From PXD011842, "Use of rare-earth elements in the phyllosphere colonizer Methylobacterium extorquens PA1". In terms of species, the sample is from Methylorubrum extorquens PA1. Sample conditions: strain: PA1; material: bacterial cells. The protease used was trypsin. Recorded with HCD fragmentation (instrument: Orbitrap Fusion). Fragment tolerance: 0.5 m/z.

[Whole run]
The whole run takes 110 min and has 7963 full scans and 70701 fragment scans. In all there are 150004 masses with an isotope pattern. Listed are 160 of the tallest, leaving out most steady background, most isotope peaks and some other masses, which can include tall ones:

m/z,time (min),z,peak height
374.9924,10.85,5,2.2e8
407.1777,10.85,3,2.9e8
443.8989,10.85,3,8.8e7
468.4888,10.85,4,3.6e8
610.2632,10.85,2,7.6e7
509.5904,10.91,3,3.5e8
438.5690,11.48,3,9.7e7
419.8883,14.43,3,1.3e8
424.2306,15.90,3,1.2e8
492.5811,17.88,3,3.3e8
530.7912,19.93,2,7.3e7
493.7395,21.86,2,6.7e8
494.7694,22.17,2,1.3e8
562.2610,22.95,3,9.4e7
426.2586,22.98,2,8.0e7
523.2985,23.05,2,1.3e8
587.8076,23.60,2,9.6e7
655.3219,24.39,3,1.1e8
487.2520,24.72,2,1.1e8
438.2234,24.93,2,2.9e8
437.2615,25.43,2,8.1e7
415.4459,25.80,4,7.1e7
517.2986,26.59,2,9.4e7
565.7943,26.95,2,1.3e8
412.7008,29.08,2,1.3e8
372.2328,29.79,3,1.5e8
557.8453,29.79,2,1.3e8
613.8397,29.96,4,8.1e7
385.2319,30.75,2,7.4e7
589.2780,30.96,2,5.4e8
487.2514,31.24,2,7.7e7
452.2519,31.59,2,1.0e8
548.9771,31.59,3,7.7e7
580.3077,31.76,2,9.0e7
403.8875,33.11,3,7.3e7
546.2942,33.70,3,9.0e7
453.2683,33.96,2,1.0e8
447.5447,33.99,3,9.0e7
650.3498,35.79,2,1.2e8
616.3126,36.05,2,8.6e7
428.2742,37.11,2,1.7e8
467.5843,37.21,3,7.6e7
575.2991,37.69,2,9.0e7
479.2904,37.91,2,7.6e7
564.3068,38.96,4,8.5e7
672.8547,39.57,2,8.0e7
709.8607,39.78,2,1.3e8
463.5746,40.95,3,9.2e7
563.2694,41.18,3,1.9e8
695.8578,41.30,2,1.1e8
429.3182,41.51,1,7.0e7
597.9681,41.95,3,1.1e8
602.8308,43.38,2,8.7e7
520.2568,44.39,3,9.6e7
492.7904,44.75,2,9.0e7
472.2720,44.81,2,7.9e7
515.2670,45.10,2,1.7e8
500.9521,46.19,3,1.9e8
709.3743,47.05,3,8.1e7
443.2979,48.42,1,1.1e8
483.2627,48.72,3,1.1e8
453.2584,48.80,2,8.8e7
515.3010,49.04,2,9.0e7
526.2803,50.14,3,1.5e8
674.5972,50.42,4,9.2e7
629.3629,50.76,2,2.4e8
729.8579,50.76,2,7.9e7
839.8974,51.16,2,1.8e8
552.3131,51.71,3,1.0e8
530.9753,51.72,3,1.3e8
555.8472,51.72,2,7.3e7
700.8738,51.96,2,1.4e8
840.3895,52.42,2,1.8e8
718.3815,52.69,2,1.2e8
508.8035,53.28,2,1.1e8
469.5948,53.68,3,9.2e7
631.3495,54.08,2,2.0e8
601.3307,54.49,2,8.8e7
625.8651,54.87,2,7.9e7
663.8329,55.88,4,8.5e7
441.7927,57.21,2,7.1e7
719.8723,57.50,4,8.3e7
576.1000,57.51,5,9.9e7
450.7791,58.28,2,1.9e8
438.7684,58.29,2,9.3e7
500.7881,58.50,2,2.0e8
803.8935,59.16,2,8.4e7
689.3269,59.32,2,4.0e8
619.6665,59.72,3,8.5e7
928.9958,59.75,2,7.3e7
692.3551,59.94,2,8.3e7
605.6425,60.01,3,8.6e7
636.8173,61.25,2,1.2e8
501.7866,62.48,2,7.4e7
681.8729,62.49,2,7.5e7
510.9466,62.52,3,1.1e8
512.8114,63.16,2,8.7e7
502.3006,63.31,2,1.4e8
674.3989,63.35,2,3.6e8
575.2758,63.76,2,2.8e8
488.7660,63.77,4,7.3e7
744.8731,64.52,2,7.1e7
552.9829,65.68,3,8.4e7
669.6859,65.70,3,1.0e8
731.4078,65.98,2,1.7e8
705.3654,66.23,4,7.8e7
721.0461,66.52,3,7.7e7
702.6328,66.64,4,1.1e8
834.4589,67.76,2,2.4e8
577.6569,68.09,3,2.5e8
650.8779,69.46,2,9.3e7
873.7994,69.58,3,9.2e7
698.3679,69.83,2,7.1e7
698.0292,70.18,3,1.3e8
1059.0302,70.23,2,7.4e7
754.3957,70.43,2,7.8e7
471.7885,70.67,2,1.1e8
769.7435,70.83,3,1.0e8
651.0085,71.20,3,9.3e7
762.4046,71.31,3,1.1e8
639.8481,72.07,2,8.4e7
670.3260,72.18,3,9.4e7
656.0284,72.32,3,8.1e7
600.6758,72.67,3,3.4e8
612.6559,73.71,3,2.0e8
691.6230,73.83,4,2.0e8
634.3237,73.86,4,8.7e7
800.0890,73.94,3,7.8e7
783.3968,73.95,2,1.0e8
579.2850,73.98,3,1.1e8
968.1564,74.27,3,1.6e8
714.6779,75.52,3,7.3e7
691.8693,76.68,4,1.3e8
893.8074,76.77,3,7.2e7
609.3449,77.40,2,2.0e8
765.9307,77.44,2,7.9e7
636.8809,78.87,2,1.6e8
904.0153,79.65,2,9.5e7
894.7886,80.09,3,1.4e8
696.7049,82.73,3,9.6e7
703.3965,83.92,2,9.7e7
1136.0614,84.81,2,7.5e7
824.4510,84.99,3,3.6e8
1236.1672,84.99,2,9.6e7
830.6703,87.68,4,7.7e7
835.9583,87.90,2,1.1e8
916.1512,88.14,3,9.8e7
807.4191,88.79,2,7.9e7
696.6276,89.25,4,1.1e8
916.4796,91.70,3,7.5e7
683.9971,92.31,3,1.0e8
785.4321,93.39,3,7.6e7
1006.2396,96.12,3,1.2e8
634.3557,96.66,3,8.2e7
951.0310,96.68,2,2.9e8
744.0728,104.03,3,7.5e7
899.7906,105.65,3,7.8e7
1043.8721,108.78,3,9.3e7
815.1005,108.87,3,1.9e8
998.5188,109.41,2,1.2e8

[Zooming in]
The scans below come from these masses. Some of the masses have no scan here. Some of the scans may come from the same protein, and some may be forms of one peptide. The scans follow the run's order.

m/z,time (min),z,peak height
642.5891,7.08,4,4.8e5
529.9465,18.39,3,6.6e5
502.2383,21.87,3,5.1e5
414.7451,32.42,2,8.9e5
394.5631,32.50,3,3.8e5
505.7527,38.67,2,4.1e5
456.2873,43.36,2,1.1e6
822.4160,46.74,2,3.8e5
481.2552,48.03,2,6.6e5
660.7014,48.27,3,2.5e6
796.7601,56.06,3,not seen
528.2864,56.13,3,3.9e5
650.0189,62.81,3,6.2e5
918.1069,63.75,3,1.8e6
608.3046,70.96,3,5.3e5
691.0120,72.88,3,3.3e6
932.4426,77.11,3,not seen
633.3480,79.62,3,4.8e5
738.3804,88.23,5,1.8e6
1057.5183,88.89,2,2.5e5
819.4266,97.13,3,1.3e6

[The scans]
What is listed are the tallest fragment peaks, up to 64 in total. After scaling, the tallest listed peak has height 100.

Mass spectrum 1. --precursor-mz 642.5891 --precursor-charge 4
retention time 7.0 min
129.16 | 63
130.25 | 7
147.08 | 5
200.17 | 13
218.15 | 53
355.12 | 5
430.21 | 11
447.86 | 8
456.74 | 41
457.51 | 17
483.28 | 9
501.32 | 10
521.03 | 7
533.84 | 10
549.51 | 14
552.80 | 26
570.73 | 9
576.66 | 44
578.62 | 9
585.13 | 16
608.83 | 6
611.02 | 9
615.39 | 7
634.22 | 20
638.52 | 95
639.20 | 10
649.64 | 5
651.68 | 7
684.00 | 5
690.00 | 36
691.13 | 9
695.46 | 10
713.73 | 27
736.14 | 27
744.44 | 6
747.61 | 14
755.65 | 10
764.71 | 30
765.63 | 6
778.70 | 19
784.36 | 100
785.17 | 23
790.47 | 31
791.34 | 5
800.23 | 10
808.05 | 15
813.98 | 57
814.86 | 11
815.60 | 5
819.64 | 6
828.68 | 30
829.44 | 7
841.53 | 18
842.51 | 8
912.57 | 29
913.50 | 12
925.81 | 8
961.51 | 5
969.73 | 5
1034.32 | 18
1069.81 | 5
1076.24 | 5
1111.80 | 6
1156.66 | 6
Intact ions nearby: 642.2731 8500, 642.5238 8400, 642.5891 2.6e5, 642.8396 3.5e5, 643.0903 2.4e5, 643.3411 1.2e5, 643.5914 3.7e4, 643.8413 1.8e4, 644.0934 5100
Ranked matches: unidentified

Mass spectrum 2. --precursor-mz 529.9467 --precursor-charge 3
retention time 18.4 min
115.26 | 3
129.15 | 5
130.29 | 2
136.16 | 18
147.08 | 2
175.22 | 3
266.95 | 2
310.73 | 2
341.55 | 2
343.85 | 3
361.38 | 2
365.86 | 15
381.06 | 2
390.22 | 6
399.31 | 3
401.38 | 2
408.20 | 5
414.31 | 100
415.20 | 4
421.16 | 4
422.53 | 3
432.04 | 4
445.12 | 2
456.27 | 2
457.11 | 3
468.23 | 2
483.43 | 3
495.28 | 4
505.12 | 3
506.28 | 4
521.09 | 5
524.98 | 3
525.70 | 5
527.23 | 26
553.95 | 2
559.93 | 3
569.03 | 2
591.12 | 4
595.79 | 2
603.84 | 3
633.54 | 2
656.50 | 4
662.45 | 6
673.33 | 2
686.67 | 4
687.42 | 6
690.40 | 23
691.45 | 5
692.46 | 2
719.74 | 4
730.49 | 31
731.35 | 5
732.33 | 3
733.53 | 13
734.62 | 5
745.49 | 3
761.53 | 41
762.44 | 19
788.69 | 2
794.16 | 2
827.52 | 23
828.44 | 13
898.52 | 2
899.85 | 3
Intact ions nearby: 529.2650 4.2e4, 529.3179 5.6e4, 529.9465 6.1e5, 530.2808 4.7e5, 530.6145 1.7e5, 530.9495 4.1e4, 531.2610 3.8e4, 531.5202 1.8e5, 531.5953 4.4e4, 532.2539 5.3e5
Ranked matches:
  RAIDAYAPPKDSQR	99%
Fragment matches:
129.15	a1
136.16	imm Y
175.22	y1
365.86	y6^2+
390.22	y3
414.31	y7^2+
456.27	b4
527.23	b5
690.40	b6
691.45	b6 13C
730.49	y6
731.35	y6 13C
761.53	b7
762.44	b7 13C
827.52	y7
828.44	y7 13C
898.52	y8

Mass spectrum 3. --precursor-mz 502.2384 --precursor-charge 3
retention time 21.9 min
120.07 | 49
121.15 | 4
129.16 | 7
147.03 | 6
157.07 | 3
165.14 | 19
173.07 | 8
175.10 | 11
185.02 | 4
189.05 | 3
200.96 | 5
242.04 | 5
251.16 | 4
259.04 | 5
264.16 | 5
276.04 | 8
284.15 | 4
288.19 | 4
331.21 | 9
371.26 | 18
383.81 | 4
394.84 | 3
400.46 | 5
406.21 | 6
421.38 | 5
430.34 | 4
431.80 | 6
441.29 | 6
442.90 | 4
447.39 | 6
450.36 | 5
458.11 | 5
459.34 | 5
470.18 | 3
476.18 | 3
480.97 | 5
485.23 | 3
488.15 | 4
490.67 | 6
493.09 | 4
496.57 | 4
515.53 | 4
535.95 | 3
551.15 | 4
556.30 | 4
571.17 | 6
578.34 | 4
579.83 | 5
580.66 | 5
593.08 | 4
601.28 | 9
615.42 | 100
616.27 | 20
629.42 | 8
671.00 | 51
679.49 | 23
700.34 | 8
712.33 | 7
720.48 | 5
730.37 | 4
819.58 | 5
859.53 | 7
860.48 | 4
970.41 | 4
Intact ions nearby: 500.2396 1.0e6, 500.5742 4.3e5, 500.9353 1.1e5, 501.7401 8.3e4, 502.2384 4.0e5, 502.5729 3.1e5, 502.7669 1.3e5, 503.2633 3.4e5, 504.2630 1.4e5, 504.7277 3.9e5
Ranked matches:
  FQAEREDEEPVR	99%
Fragment matches:
120.07	imm F
175.10	y1
276.04	b2
371.26	y3
476.18	b4
579.83	y9^2+
615.42	y10^2+
629.42	y5
679.49	y11^2+

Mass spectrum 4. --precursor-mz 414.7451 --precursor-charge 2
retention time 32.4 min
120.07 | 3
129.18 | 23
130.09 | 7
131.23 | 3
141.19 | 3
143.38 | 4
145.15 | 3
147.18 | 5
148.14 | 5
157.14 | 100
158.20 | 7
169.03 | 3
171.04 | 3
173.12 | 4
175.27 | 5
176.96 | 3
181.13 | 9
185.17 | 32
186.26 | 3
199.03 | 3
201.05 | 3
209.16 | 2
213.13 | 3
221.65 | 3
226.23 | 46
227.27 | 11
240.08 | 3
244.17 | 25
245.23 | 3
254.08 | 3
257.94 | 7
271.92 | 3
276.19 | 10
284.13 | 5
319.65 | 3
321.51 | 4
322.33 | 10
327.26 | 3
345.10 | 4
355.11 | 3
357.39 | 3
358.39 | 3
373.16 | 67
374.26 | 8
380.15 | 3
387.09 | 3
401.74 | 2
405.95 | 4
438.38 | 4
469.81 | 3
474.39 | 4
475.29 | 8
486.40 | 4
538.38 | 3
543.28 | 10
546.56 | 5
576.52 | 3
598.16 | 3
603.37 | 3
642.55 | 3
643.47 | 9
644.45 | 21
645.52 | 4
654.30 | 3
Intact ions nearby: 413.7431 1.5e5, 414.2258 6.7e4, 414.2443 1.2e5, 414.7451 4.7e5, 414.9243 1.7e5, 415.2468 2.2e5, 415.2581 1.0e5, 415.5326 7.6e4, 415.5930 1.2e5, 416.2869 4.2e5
Ranked matches:
  AITGLPKE	85%
Fragment matches:
148.14	y1
157.14	a2
185.17	b2
276.19	y2
373.16	y3
374.26	y3 13C
438.38	b5-H2O
486.40	y4
543.28	y5
644.45	y6
645.52	y6 13C

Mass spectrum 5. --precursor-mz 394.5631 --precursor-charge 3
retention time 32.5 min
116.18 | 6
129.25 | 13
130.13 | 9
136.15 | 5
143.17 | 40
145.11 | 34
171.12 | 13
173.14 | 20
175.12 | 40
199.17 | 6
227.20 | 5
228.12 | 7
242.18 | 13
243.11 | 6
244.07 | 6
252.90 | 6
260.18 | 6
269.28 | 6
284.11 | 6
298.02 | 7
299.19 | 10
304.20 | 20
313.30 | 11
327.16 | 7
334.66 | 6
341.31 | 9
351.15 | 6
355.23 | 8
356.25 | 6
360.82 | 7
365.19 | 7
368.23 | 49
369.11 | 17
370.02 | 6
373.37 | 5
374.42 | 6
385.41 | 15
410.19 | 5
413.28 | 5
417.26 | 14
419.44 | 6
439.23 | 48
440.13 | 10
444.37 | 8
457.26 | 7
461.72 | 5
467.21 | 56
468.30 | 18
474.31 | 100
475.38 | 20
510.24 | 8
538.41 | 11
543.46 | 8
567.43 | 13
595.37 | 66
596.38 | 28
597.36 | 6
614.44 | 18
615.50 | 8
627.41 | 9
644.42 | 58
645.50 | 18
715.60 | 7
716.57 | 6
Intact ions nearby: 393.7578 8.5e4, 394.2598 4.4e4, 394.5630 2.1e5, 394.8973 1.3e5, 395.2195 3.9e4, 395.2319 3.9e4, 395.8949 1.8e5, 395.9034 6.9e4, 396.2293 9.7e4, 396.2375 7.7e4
Ranked matches:
  RPNVAGLGLER	99%
Fragment matches:
175.12	y1
304.20	y2
368.23	b3
369.11	b3 13C
417.26	y3
457.26	y4-NH3
467.21	b4
468.30	b4 13C
474.31	y4
475.38	y4 13C
538.41	b5
595.37	b6
596.38	b6 13C
627.41	y6-NH3
644.42	y6
645.50	y6 13C

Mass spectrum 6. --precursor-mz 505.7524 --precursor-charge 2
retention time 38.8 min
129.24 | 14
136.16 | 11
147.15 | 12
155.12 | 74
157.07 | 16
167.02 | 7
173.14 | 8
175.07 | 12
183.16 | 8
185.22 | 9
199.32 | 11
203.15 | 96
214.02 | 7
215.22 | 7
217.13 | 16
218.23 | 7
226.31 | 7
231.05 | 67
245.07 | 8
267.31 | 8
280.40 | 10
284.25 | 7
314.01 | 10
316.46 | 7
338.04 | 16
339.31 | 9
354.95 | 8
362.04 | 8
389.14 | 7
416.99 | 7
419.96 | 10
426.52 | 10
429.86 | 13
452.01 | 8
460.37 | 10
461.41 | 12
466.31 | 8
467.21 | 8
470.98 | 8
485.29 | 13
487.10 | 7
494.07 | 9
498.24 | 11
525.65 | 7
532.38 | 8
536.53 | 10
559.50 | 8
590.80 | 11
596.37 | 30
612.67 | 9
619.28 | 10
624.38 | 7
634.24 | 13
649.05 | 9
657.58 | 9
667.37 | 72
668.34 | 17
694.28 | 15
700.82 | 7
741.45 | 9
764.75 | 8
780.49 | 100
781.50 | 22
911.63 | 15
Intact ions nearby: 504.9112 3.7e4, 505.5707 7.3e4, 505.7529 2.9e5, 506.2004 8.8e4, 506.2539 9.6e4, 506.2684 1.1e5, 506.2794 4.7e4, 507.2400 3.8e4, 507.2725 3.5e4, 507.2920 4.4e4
Ranked matches:
  VMLAEEYR	99%
Fragment matches:
136.16	imm Y
157.07	y1-H2O
175.07	y1
203.15	a2
231.05	b2
316.46	a3
338.04	y2
467.21	y3
596.37	y4
667.37	y5
668.34	y5 13C
780.49	y6
781.50	y6 13C
911.63	y7

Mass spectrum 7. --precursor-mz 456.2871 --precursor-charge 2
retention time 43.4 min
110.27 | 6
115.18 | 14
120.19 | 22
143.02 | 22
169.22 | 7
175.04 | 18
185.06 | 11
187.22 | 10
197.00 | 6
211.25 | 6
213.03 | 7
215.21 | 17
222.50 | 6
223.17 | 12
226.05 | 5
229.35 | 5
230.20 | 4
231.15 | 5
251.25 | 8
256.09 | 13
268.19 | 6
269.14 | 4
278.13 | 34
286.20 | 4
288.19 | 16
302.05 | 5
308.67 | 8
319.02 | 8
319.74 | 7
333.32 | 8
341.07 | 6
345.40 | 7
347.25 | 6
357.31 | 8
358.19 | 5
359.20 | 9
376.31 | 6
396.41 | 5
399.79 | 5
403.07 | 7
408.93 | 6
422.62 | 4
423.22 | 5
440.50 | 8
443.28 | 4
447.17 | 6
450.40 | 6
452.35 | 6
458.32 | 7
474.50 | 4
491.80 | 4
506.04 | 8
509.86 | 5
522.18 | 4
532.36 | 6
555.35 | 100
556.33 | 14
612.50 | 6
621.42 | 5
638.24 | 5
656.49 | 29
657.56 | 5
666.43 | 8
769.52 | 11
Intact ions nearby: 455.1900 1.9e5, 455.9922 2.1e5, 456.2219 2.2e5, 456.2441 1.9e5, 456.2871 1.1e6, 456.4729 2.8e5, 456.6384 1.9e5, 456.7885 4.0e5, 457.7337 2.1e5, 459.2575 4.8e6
Ranked matches:
  AALTPVAIR	99%
Fragment matches:
115.18	a2
143.02	b2
175.04	y1
256.09	b3
278.13	y5^2+
288.19	y2
357.31	b4
359.20	y3
458.32	y4
555.35	y5
556.33	y5 13C
656.49	y6
657.56	y6 13C
769.52	y7

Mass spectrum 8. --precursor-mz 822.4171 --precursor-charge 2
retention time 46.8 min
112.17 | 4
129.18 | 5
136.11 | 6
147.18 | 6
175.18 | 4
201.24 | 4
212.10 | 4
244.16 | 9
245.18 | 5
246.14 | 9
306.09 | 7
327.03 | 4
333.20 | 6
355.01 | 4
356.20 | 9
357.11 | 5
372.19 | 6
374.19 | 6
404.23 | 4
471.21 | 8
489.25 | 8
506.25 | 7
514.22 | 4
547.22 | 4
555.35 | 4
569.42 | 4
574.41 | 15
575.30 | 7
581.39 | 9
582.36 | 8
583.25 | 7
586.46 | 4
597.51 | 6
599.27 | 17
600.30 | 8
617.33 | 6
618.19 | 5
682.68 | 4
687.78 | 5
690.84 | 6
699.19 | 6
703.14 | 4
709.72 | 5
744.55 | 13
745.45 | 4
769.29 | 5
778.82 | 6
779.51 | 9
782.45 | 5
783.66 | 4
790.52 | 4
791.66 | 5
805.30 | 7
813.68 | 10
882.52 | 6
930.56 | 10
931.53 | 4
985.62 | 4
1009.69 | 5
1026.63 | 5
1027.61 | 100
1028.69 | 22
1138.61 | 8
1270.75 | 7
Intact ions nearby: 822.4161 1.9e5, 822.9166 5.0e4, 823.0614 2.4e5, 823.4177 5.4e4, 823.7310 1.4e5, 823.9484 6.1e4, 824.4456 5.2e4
Ranked matches:
  SGTQDQPGEGIGLASVK	99%
Fragment matches:
129.18	y1-H2O
147.18	y1
246.14	b3 or y2
333.20	y3
356.20	b4-H2O
374.19	b4
404.23	y4
471.21	b5-H2O
489.25	b5
574.41	y6
575.30	y6 13C
599.27	b6-H2O
617.33	b6
744.55	y8
745.45	y8 13C
813.68	p-H2O^2+
882.52	b9-H2O
930.56	y10
931.53	y10 13C
1009.69	y11-H2O
1027.61	y11
1028.69	y11 13C
1138.61	y12-NH3
1270.75	y13

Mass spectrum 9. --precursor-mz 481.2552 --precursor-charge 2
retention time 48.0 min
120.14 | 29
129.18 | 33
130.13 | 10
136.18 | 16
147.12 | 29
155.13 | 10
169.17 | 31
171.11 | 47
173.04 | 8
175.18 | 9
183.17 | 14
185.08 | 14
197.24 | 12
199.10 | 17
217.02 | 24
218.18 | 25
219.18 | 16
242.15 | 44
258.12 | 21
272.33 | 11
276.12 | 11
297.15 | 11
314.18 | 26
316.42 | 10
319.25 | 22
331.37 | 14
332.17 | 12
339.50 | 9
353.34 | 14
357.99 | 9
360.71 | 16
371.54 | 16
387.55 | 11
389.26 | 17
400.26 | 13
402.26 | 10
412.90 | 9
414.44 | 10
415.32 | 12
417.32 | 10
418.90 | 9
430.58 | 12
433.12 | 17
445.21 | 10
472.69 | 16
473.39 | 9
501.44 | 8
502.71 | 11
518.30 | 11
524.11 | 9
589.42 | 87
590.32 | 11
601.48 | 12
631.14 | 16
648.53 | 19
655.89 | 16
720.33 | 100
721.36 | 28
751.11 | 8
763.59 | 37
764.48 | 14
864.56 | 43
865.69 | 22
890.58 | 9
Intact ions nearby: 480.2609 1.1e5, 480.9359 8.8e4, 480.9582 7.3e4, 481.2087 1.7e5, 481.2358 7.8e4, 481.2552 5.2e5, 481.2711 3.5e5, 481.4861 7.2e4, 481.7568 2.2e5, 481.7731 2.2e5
Ranked matches:
  AGLMAELEK	99%
Fragment matches:
129.18	b2
147.12	y1
242.15	b3
258.12	y2-H2O
276.12	y2
360.71	y6^2+
389.26	y3
417.32	y7^2+
518.30	y4
589.42	y5
590.32	y5 13C
720.33	y6
721.36	y6 13C
890.58	y8

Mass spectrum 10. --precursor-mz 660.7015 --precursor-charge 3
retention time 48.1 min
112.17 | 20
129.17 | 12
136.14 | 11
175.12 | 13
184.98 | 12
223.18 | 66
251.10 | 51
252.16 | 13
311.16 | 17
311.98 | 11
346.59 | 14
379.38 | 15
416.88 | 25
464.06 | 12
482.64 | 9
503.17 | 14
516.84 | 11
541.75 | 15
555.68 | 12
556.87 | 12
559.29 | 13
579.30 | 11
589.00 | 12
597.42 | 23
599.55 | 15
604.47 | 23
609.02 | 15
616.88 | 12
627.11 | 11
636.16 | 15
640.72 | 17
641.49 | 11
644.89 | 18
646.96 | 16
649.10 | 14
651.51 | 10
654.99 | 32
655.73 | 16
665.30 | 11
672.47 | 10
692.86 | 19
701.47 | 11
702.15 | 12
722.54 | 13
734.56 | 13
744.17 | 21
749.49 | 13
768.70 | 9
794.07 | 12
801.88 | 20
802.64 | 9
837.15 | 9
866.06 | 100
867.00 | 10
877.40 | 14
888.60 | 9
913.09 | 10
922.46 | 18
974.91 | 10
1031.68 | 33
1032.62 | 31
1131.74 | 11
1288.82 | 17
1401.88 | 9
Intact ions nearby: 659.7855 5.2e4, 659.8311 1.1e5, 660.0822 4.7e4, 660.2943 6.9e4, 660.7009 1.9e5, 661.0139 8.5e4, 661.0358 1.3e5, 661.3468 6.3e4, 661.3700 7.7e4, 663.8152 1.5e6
Ranked matches:
  HLGATVIGTVGSAEKAELAR	99%
Fragment matches:
175.12	y1
223.18	a2
251.10	b2
379.38	b4
541.75	b17^3+
559.29	y5
579.30	b6 or b18^3+
644.89	y13^2+
654.99	p-H2O^3+
701.47	y14^2+
749.49	b8
801.88	y16^2+
837.15	y17^2+
922.46	y19^2+
1031.68	y10
1288.82	y13
1401.88	y14

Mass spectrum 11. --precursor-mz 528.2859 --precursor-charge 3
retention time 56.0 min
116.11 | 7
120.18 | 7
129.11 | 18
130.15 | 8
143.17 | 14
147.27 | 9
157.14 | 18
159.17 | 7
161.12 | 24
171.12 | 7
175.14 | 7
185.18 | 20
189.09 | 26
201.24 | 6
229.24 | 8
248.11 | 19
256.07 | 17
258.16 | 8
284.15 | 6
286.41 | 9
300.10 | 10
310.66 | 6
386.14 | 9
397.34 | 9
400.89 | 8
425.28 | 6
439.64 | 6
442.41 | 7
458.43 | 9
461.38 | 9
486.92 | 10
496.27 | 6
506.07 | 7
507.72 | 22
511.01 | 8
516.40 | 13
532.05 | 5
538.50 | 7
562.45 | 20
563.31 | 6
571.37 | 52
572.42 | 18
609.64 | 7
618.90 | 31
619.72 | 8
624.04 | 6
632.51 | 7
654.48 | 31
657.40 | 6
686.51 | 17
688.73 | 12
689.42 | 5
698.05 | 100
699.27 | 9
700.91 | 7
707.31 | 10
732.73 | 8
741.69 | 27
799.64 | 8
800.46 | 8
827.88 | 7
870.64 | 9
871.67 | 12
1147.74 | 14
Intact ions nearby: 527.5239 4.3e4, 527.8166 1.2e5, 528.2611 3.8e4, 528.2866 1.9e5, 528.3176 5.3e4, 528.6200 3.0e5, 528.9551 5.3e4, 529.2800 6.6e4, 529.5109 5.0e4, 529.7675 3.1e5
Ranked matches:
  TSSALSDRVTGLFTK	99%
Fragment matches:
120.18	imm F
129.11	y1-H2O
147.27	y1
161.12	a2
171.12	b2-H2O
189.09	b2
248.11	y2 or a3
258.16	b3-H2O
400.89	b8-H2O^2+
461.38	y8^2+
538.50	b11^2+
562.45	y10^2+
618.90	y11^2+
654.48	y12^2+
698.05	y13^2+
741.69	y14^2+
800.46	b8-H2O

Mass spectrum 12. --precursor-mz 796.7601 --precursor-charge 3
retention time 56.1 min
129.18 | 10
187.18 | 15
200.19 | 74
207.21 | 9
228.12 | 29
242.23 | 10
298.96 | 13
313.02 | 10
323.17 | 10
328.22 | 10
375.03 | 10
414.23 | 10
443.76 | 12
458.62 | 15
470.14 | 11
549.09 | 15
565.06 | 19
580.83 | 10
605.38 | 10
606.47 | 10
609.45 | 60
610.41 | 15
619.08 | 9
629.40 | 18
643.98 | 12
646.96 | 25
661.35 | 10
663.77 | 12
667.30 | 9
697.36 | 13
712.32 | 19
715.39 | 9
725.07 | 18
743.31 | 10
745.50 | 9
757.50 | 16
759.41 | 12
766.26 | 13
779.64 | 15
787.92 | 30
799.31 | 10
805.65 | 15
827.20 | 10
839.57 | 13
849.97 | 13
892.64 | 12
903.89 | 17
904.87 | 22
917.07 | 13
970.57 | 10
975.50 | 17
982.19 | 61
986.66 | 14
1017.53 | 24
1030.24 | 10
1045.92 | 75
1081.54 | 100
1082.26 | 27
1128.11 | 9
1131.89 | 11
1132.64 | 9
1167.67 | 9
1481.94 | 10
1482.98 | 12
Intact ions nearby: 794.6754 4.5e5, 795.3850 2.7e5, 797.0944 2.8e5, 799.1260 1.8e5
Ranked matches:
  NLAGAGVEVVADRAVIEDPHTVR	90%
Fragment matches:
200.19	a2
228.12	b2
298.96	b3
328.22	a4
375.03	y3
470.14	y12^3+
549.09	b12^2+
609.45	y5
610.41	y5 13C
646.96	y11^2+
712.32	b8
903.89	y16^2+
1017.53	y19^2+
1045.92	y20^2+
1081.54	y21^2+

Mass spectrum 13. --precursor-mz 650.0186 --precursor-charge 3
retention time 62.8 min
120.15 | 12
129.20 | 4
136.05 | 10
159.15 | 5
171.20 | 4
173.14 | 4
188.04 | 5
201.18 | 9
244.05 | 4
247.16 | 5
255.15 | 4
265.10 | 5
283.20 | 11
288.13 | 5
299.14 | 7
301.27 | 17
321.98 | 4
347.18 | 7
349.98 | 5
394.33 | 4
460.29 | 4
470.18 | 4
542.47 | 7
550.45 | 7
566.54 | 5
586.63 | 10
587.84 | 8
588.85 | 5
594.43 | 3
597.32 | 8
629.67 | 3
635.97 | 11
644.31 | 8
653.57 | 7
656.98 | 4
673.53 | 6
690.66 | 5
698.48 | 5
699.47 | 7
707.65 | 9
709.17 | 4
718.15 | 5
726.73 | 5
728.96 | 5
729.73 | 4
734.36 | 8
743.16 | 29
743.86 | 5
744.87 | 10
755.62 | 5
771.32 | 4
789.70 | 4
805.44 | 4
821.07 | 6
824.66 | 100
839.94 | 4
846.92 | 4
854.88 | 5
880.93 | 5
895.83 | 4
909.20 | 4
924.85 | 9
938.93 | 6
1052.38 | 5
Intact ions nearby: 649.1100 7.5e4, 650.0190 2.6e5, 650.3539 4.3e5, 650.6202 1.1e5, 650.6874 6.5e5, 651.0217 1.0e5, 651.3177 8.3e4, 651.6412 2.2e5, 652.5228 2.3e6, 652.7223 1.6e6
Ranked matches:
  [Carbamyl]-GSLYATRPTLFTHIATR	85%
Fragment matches:
120.15	imm F
136.05	imm Y
188.04	b2
283.20	b3-H2O
301.27	b3
347.18	y3
460.29	y4
597.32	y5
644.31	p-H2O^3+
656.98	y11^2+
707.65	y12^2+
743.16	y13^2+
744.87	b13^2+
824.66	y14^2+
880.93	y15^2+
924.85	y16^2+

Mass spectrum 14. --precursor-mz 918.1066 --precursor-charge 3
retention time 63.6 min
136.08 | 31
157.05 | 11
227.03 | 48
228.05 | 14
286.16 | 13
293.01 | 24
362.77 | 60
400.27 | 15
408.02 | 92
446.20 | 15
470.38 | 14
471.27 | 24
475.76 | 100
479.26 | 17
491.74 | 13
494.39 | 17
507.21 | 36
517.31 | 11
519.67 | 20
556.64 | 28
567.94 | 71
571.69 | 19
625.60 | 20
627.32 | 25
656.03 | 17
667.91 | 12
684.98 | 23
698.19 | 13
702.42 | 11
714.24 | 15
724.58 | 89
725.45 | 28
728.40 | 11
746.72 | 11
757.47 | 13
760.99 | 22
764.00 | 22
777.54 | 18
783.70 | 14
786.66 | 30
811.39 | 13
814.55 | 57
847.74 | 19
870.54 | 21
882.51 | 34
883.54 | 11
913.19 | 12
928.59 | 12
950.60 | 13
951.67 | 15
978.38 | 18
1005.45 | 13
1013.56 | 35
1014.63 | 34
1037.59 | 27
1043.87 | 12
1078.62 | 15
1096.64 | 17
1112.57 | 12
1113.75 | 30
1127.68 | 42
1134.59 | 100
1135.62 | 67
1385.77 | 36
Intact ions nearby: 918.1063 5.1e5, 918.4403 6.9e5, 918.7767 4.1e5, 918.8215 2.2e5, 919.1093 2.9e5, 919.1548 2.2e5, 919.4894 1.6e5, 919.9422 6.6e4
Ranked matches:
  VHAYGGPEAMVYEDVPSPEPGPGQIR	99%
Fragment matches:
136.08	imm Y
362.77	y7^2+
471.27	b4
475.76	y9^2+
507.21	b10^2+
567.94	y11^2+
627.32	y6
724.58	y7
725.45	y7 13C
811.39	b8
870.54	y16^2+
882.51	b9
883.54	b9 13C
950.60	y9 or b18^2+
1013.56	b10
1037.59	y10
1112.57	b11
1134.59	y11
1135.62	y11 13C

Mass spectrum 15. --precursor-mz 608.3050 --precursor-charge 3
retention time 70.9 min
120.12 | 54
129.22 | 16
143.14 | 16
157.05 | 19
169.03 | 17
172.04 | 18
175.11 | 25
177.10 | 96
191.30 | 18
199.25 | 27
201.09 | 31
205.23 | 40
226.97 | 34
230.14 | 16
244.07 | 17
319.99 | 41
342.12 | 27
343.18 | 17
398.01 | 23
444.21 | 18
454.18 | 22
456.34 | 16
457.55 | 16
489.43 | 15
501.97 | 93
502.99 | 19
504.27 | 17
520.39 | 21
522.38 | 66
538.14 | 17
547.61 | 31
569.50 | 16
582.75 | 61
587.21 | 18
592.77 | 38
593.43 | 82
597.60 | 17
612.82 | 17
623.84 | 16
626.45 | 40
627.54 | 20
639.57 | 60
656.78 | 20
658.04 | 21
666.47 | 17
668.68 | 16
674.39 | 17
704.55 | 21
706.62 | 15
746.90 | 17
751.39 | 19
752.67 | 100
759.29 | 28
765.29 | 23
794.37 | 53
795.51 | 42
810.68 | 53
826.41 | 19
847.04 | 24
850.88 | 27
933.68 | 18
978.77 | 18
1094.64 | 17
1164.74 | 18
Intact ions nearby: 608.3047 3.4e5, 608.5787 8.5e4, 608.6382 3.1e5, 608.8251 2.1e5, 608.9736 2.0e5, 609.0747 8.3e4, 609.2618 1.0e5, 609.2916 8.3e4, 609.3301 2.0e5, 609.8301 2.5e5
Ranked matches:
  GFDPEIADALGEAYAKR	99%
Fragment matches:
120.12	imm F
157.05	y1-H2O
175.11	y1
177.10	a2
205.23	b2
319.99	b3
454.18	y8^2+
501.97	y14^3+
547.61	y10^2+
582.75	y11^2+
639.57	y12^2+
752.67	y14^2+
794.37	y7
1164.74	y11

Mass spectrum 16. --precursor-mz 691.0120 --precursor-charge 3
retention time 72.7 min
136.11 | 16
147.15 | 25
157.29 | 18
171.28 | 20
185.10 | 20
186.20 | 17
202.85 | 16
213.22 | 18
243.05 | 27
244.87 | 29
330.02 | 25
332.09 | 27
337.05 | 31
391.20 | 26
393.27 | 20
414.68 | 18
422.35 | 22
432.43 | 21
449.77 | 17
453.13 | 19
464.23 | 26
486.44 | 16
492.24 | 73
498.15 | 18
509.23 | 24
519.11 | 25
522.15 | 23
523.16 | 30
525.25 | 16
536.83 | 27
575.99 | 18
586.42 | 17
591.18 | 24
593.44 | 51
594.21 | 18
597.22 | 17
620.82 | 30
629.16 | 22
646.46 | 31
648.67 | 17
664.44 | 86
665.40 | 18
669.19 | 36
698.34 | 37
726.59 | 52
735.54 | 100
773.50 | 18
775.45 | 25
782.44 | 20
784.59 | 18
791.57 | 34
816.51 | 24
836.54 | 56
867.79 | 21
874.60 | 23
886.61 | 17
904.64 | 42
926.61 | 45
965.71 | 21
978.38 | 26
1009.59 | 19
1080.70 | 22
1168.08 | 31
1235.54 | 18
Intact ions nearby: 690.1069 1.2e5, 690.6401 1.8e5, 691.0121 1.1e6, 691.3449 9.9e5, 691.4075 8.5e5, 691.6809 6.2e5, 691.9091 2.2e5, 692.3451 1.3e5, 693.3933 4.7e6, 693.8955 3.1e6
Ranked matches:
  GVVHVPDSISDETAAAMMLK	99%
Fragment matches:
147.15	y1
157.29	b2
391.20	y3
393.27	b4
453.13	b9^2+
492.24	b5
522.15	y4
593.44	y5
646.46	y6-H2O
664.44	y6
665.40	y6 13C
669.19	b13^2+
735.54	y7
773.50	b8-H2O
775.45	b16^2+
791.57	b8
836.54	y8
886.61	b9-H2O
904.64	b9
965.71	y9
1080.70	y10
1235.54	b12

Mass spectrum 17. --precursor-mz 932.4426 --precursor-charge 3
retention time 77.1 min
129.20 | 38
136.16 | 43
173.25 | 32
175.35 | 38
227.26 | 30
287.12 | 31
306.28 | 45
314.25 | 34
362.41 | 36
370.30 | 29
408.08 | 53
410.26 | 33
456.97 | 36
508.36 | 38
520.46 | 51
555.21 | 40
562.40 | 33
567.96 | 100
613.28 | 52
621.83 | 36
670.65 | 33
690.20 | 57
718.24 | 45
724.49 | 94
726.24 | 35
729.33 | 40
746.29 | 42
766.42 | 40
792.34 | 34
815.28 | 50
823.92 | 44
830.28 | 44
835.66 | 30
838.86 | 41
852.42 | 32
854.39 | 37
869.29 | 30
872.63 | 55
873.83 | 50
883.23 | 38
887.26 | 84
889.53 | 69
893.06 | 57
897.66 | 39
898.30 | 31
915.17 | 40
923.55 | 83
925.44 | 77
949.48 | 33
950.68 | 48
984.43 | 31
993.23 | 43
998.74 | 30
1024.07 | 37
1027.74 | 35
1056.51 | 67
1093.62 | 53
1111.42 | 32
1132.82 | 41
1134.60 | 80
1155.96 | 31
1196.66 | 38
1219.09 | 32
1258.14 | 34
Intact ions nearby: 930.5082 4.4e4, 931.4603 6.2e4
Ranked matches:
  [Carbamyl]-VHAYGGPEAMVYEDVPSPEPGPGQIR	30%
Fragment matches:
136.16	imm Y
724.49	y7
835.66	y8-H2O
854.39	b8
923.55	b17^2+
925.44	b9
950.68	y9
1056.51	b10
1134.60	y11

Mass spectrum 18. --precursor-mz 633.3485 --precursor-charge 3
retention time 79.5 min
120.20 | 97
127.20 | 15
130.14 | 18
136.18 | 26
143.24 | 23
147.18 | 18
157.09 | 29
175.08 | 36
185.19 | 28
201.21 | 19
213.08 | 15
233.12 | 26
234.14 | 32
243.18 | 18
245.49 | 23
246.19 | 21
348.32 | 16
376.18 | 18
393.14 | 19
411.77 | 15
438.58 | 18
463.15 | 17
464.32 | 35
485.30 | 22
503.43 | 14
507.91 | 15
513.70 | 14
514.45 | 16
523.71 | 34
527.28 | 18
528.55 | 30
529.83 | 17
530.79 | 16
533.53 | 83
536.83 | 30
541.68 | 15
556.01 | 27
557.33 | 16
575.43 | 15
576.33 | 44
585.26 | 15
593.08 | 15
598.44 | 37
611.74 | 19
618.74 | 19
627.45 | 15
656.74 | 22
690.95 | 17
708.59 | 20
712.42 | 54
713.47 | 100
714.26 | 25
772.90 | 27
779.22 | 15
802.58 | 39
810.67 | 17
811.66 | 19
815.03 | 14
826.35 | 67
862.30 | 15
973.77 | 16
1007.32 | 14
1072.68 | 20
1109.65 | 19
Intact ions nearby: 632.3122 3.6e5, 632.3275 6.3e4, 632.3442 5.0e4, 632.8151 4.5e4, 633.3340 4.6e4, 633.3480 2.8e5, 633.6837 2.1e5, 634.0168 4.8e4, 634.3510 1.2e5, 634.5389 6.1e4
Ranked matches:
  VRQTAVGVNFIDIYFR	99%
Fragment matches:
120.20	imm F
136.18	imm Y
157.09	y1-H2O
175.08	y1
243.18	b4^2+ or y3^2+
463.15	b9^2+
485.30	y3 or b4
536.83	b10^2+
598.44	y4
712.42	b7
713.47	y5
811.66	b8
826.35	y6
1072.68	b10

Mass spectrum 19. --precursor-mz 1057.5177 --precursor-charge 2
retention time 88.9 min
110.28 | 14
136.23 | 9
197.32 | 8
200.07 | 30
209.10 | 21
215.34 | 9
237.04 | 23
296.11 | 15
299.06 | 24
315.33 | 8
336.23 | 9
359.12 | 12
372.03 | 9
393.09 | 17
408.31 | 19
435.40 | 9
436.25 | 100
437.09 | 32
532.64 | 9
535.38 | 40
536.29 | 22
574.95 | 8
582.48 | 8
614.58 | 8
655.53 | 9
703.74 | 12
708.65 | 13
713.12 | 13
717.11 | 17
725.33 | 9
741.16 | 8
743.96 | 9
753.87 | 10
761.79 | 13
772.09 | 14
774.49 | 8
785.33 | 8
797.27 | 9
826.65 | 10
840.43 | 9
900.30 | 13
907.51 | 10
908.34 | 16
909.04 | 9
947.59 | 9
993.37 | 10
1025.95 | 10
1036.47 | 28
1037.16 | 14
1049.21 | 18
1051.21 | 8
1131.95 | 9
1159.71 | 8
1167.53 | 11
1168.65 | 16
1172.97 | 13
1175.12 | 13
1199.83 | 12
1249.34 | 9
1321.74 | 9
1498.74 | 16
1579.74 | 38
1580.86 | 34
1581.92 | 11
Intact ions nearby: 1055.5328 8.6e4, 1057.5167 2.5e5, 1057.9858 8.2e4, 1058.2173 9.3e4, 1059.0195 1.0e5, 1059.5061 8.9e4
Ranked matches:
  [Carbamyl]-GVVHVPDSISDETAAAMMLK	40%
Fragment matches:
200.07	b2
299.06	b3
408.31	a4
436.25	b4
437.09	b4 13C
535.38	b5
908.34	y17^2+
947.59	b9
1167.53	y11
1579.74	y15
1580.86	y15 13C

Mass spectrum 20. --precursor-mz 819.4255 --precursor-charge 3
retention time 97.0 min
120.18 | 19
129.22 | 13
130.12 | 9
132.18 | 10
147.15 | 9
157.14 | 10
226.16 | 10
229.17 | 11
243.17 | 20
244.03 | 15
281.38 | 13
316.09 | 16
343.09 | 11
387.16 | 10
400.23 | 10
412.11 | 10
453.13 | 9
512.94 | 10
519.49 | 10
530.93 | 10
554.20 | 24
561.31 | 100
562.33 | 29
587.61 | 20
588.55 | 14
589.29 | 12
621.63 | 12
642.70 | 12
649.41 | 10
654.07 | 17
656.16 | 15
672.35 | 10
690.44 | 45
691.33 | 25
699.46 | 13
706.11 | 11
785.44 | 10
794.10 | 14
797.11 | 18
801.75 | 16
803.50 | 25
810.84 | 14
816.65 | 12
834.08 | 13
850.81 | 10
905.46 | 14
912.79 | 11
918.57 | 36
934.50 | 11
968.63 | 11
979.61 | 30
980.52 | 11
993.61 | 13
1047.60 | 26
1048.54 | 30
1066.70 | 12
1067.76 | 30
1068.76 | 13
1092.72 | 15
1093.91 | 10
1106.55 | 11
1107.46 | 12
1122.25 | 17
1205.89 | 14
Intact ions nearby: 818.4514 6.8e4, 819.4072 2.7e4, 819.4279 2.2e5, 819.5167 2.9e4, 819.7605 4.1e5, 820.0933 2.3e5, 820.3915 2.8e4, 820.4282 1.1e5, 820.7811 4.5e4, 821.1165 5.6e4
Ranked matches:
  FGLPVHFIGVGEGVEDLEPFAAR	90%
Fragment matches:
120.18	imm F
157.14	y1-H2O
229.17	y2-NH3
281.38	y5^2+
561.31	y5
562.33	y5 13C
656.16	b13^2+
690.44	y6
691.33	y6 13C
803.50	y7
918.57	y8
968.63	b9
1047.60	y9
1067.76	b10
1068.76	b10 13C

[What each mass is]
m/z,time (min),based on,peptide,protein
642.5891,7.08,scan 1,not assigned,-
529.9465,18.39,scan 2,RAIDAYAPPKDSQR,"3',5'-cyclic-nucleotide phosphodiesterase (A0A1P8QVM0)"
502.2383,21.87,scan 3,FQAEREDEEPVR,Glycosyl transferase group 1 (B7KQI7)
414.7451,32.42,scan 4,AITGLPKE,ftsY
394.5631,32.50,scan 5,RPNVAGLGLER,gorA
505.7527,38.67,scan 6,VMLAEEYR,gorA
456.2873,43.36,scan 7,AALTPVAIR,gorA
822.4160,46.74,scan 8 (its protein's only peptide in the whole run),SGTQDQPGEGIGLASVK,histidine kinase (A0A2N9AHQ8) (rests on one peptide)
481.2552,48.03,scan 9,AGLMAELEK,ftsY
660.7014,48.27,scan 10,HLGATVIGTVGSAEKAELAR,Quinone oxidoreductase (A0A1S1P6A5)
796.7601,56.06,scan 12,NLAGAGVEVVADRAVIEDPHTVR,gorA
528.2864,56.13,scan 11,TSSALSDRVTGLFTK,ftsY
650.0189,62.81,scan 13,[Carbamyl]-GSLYATRPTLFTHIATR,Quinone oxidoreductase (A0A1S1P6A5)
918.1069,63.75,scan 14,VHAYGGPEAMVYEDVPSPEPGPGQIR,Quinone oxidoreductase (A0A1S1P6A5)
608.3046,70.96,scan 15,GFDPEIADALGEAYAKR,gorA
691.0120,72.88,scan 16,GVVHVPDSISDETAAAMMLK,Quinone oxidoreductase (A0A1S1P6A5)
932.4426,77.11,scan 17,[Carbamyl]-VHAYGGPEAMVYEDVPSPEPGPGQIR (only a guess),"Quinone oxidoreductase (A0A1S1P6A5), if the peptide is right"
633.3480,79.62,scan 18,VRQTAVGVNFIDIYFR,Quinone oxidoreductase (A0A1S1P6A5)
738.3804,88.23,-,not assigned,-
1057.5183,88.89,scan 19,[Carbamyl]-GVVHVPDSISDETAAAMMLK (only a guess),"Quinone oxidoreductase (A0A1S1P6A5), if the peptide is right"
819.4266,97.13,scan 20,FGLPVHFIGVGEGVEDLEPFAAR,ftsY

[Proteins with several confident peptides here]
- Scans 4, 9, 11 and 20: 4 peptides of Signal recognition particle receptor FtsY (ftsY, A0AAX3W9C2, Methylorubrum extorquens). These scans cover residues 196-210, 381-389, 454-476 and 481-488 of its 488 residues.
- Scans 5, 6, 7, 12 and 15: 5 peptides of Glutathione-disulfide reductase (gorA, A0AAX3WLU1, Methylorubrum extorquens). These scans cover residues 37-44, 108-130, 214-230, 271-281 and 315-323 of its 466 residues.
- Scans 10, 13, 14, 16 and 18: 5 peptides of Quinone oxidoreductase (BK022_09555, A0A1S1P6A5, Methylorubrum extorquens). These scans cover residues 6-47, 103-122, 161-180 and 255-271 of its 323 residues. Scans 17 and 19 may belong here too.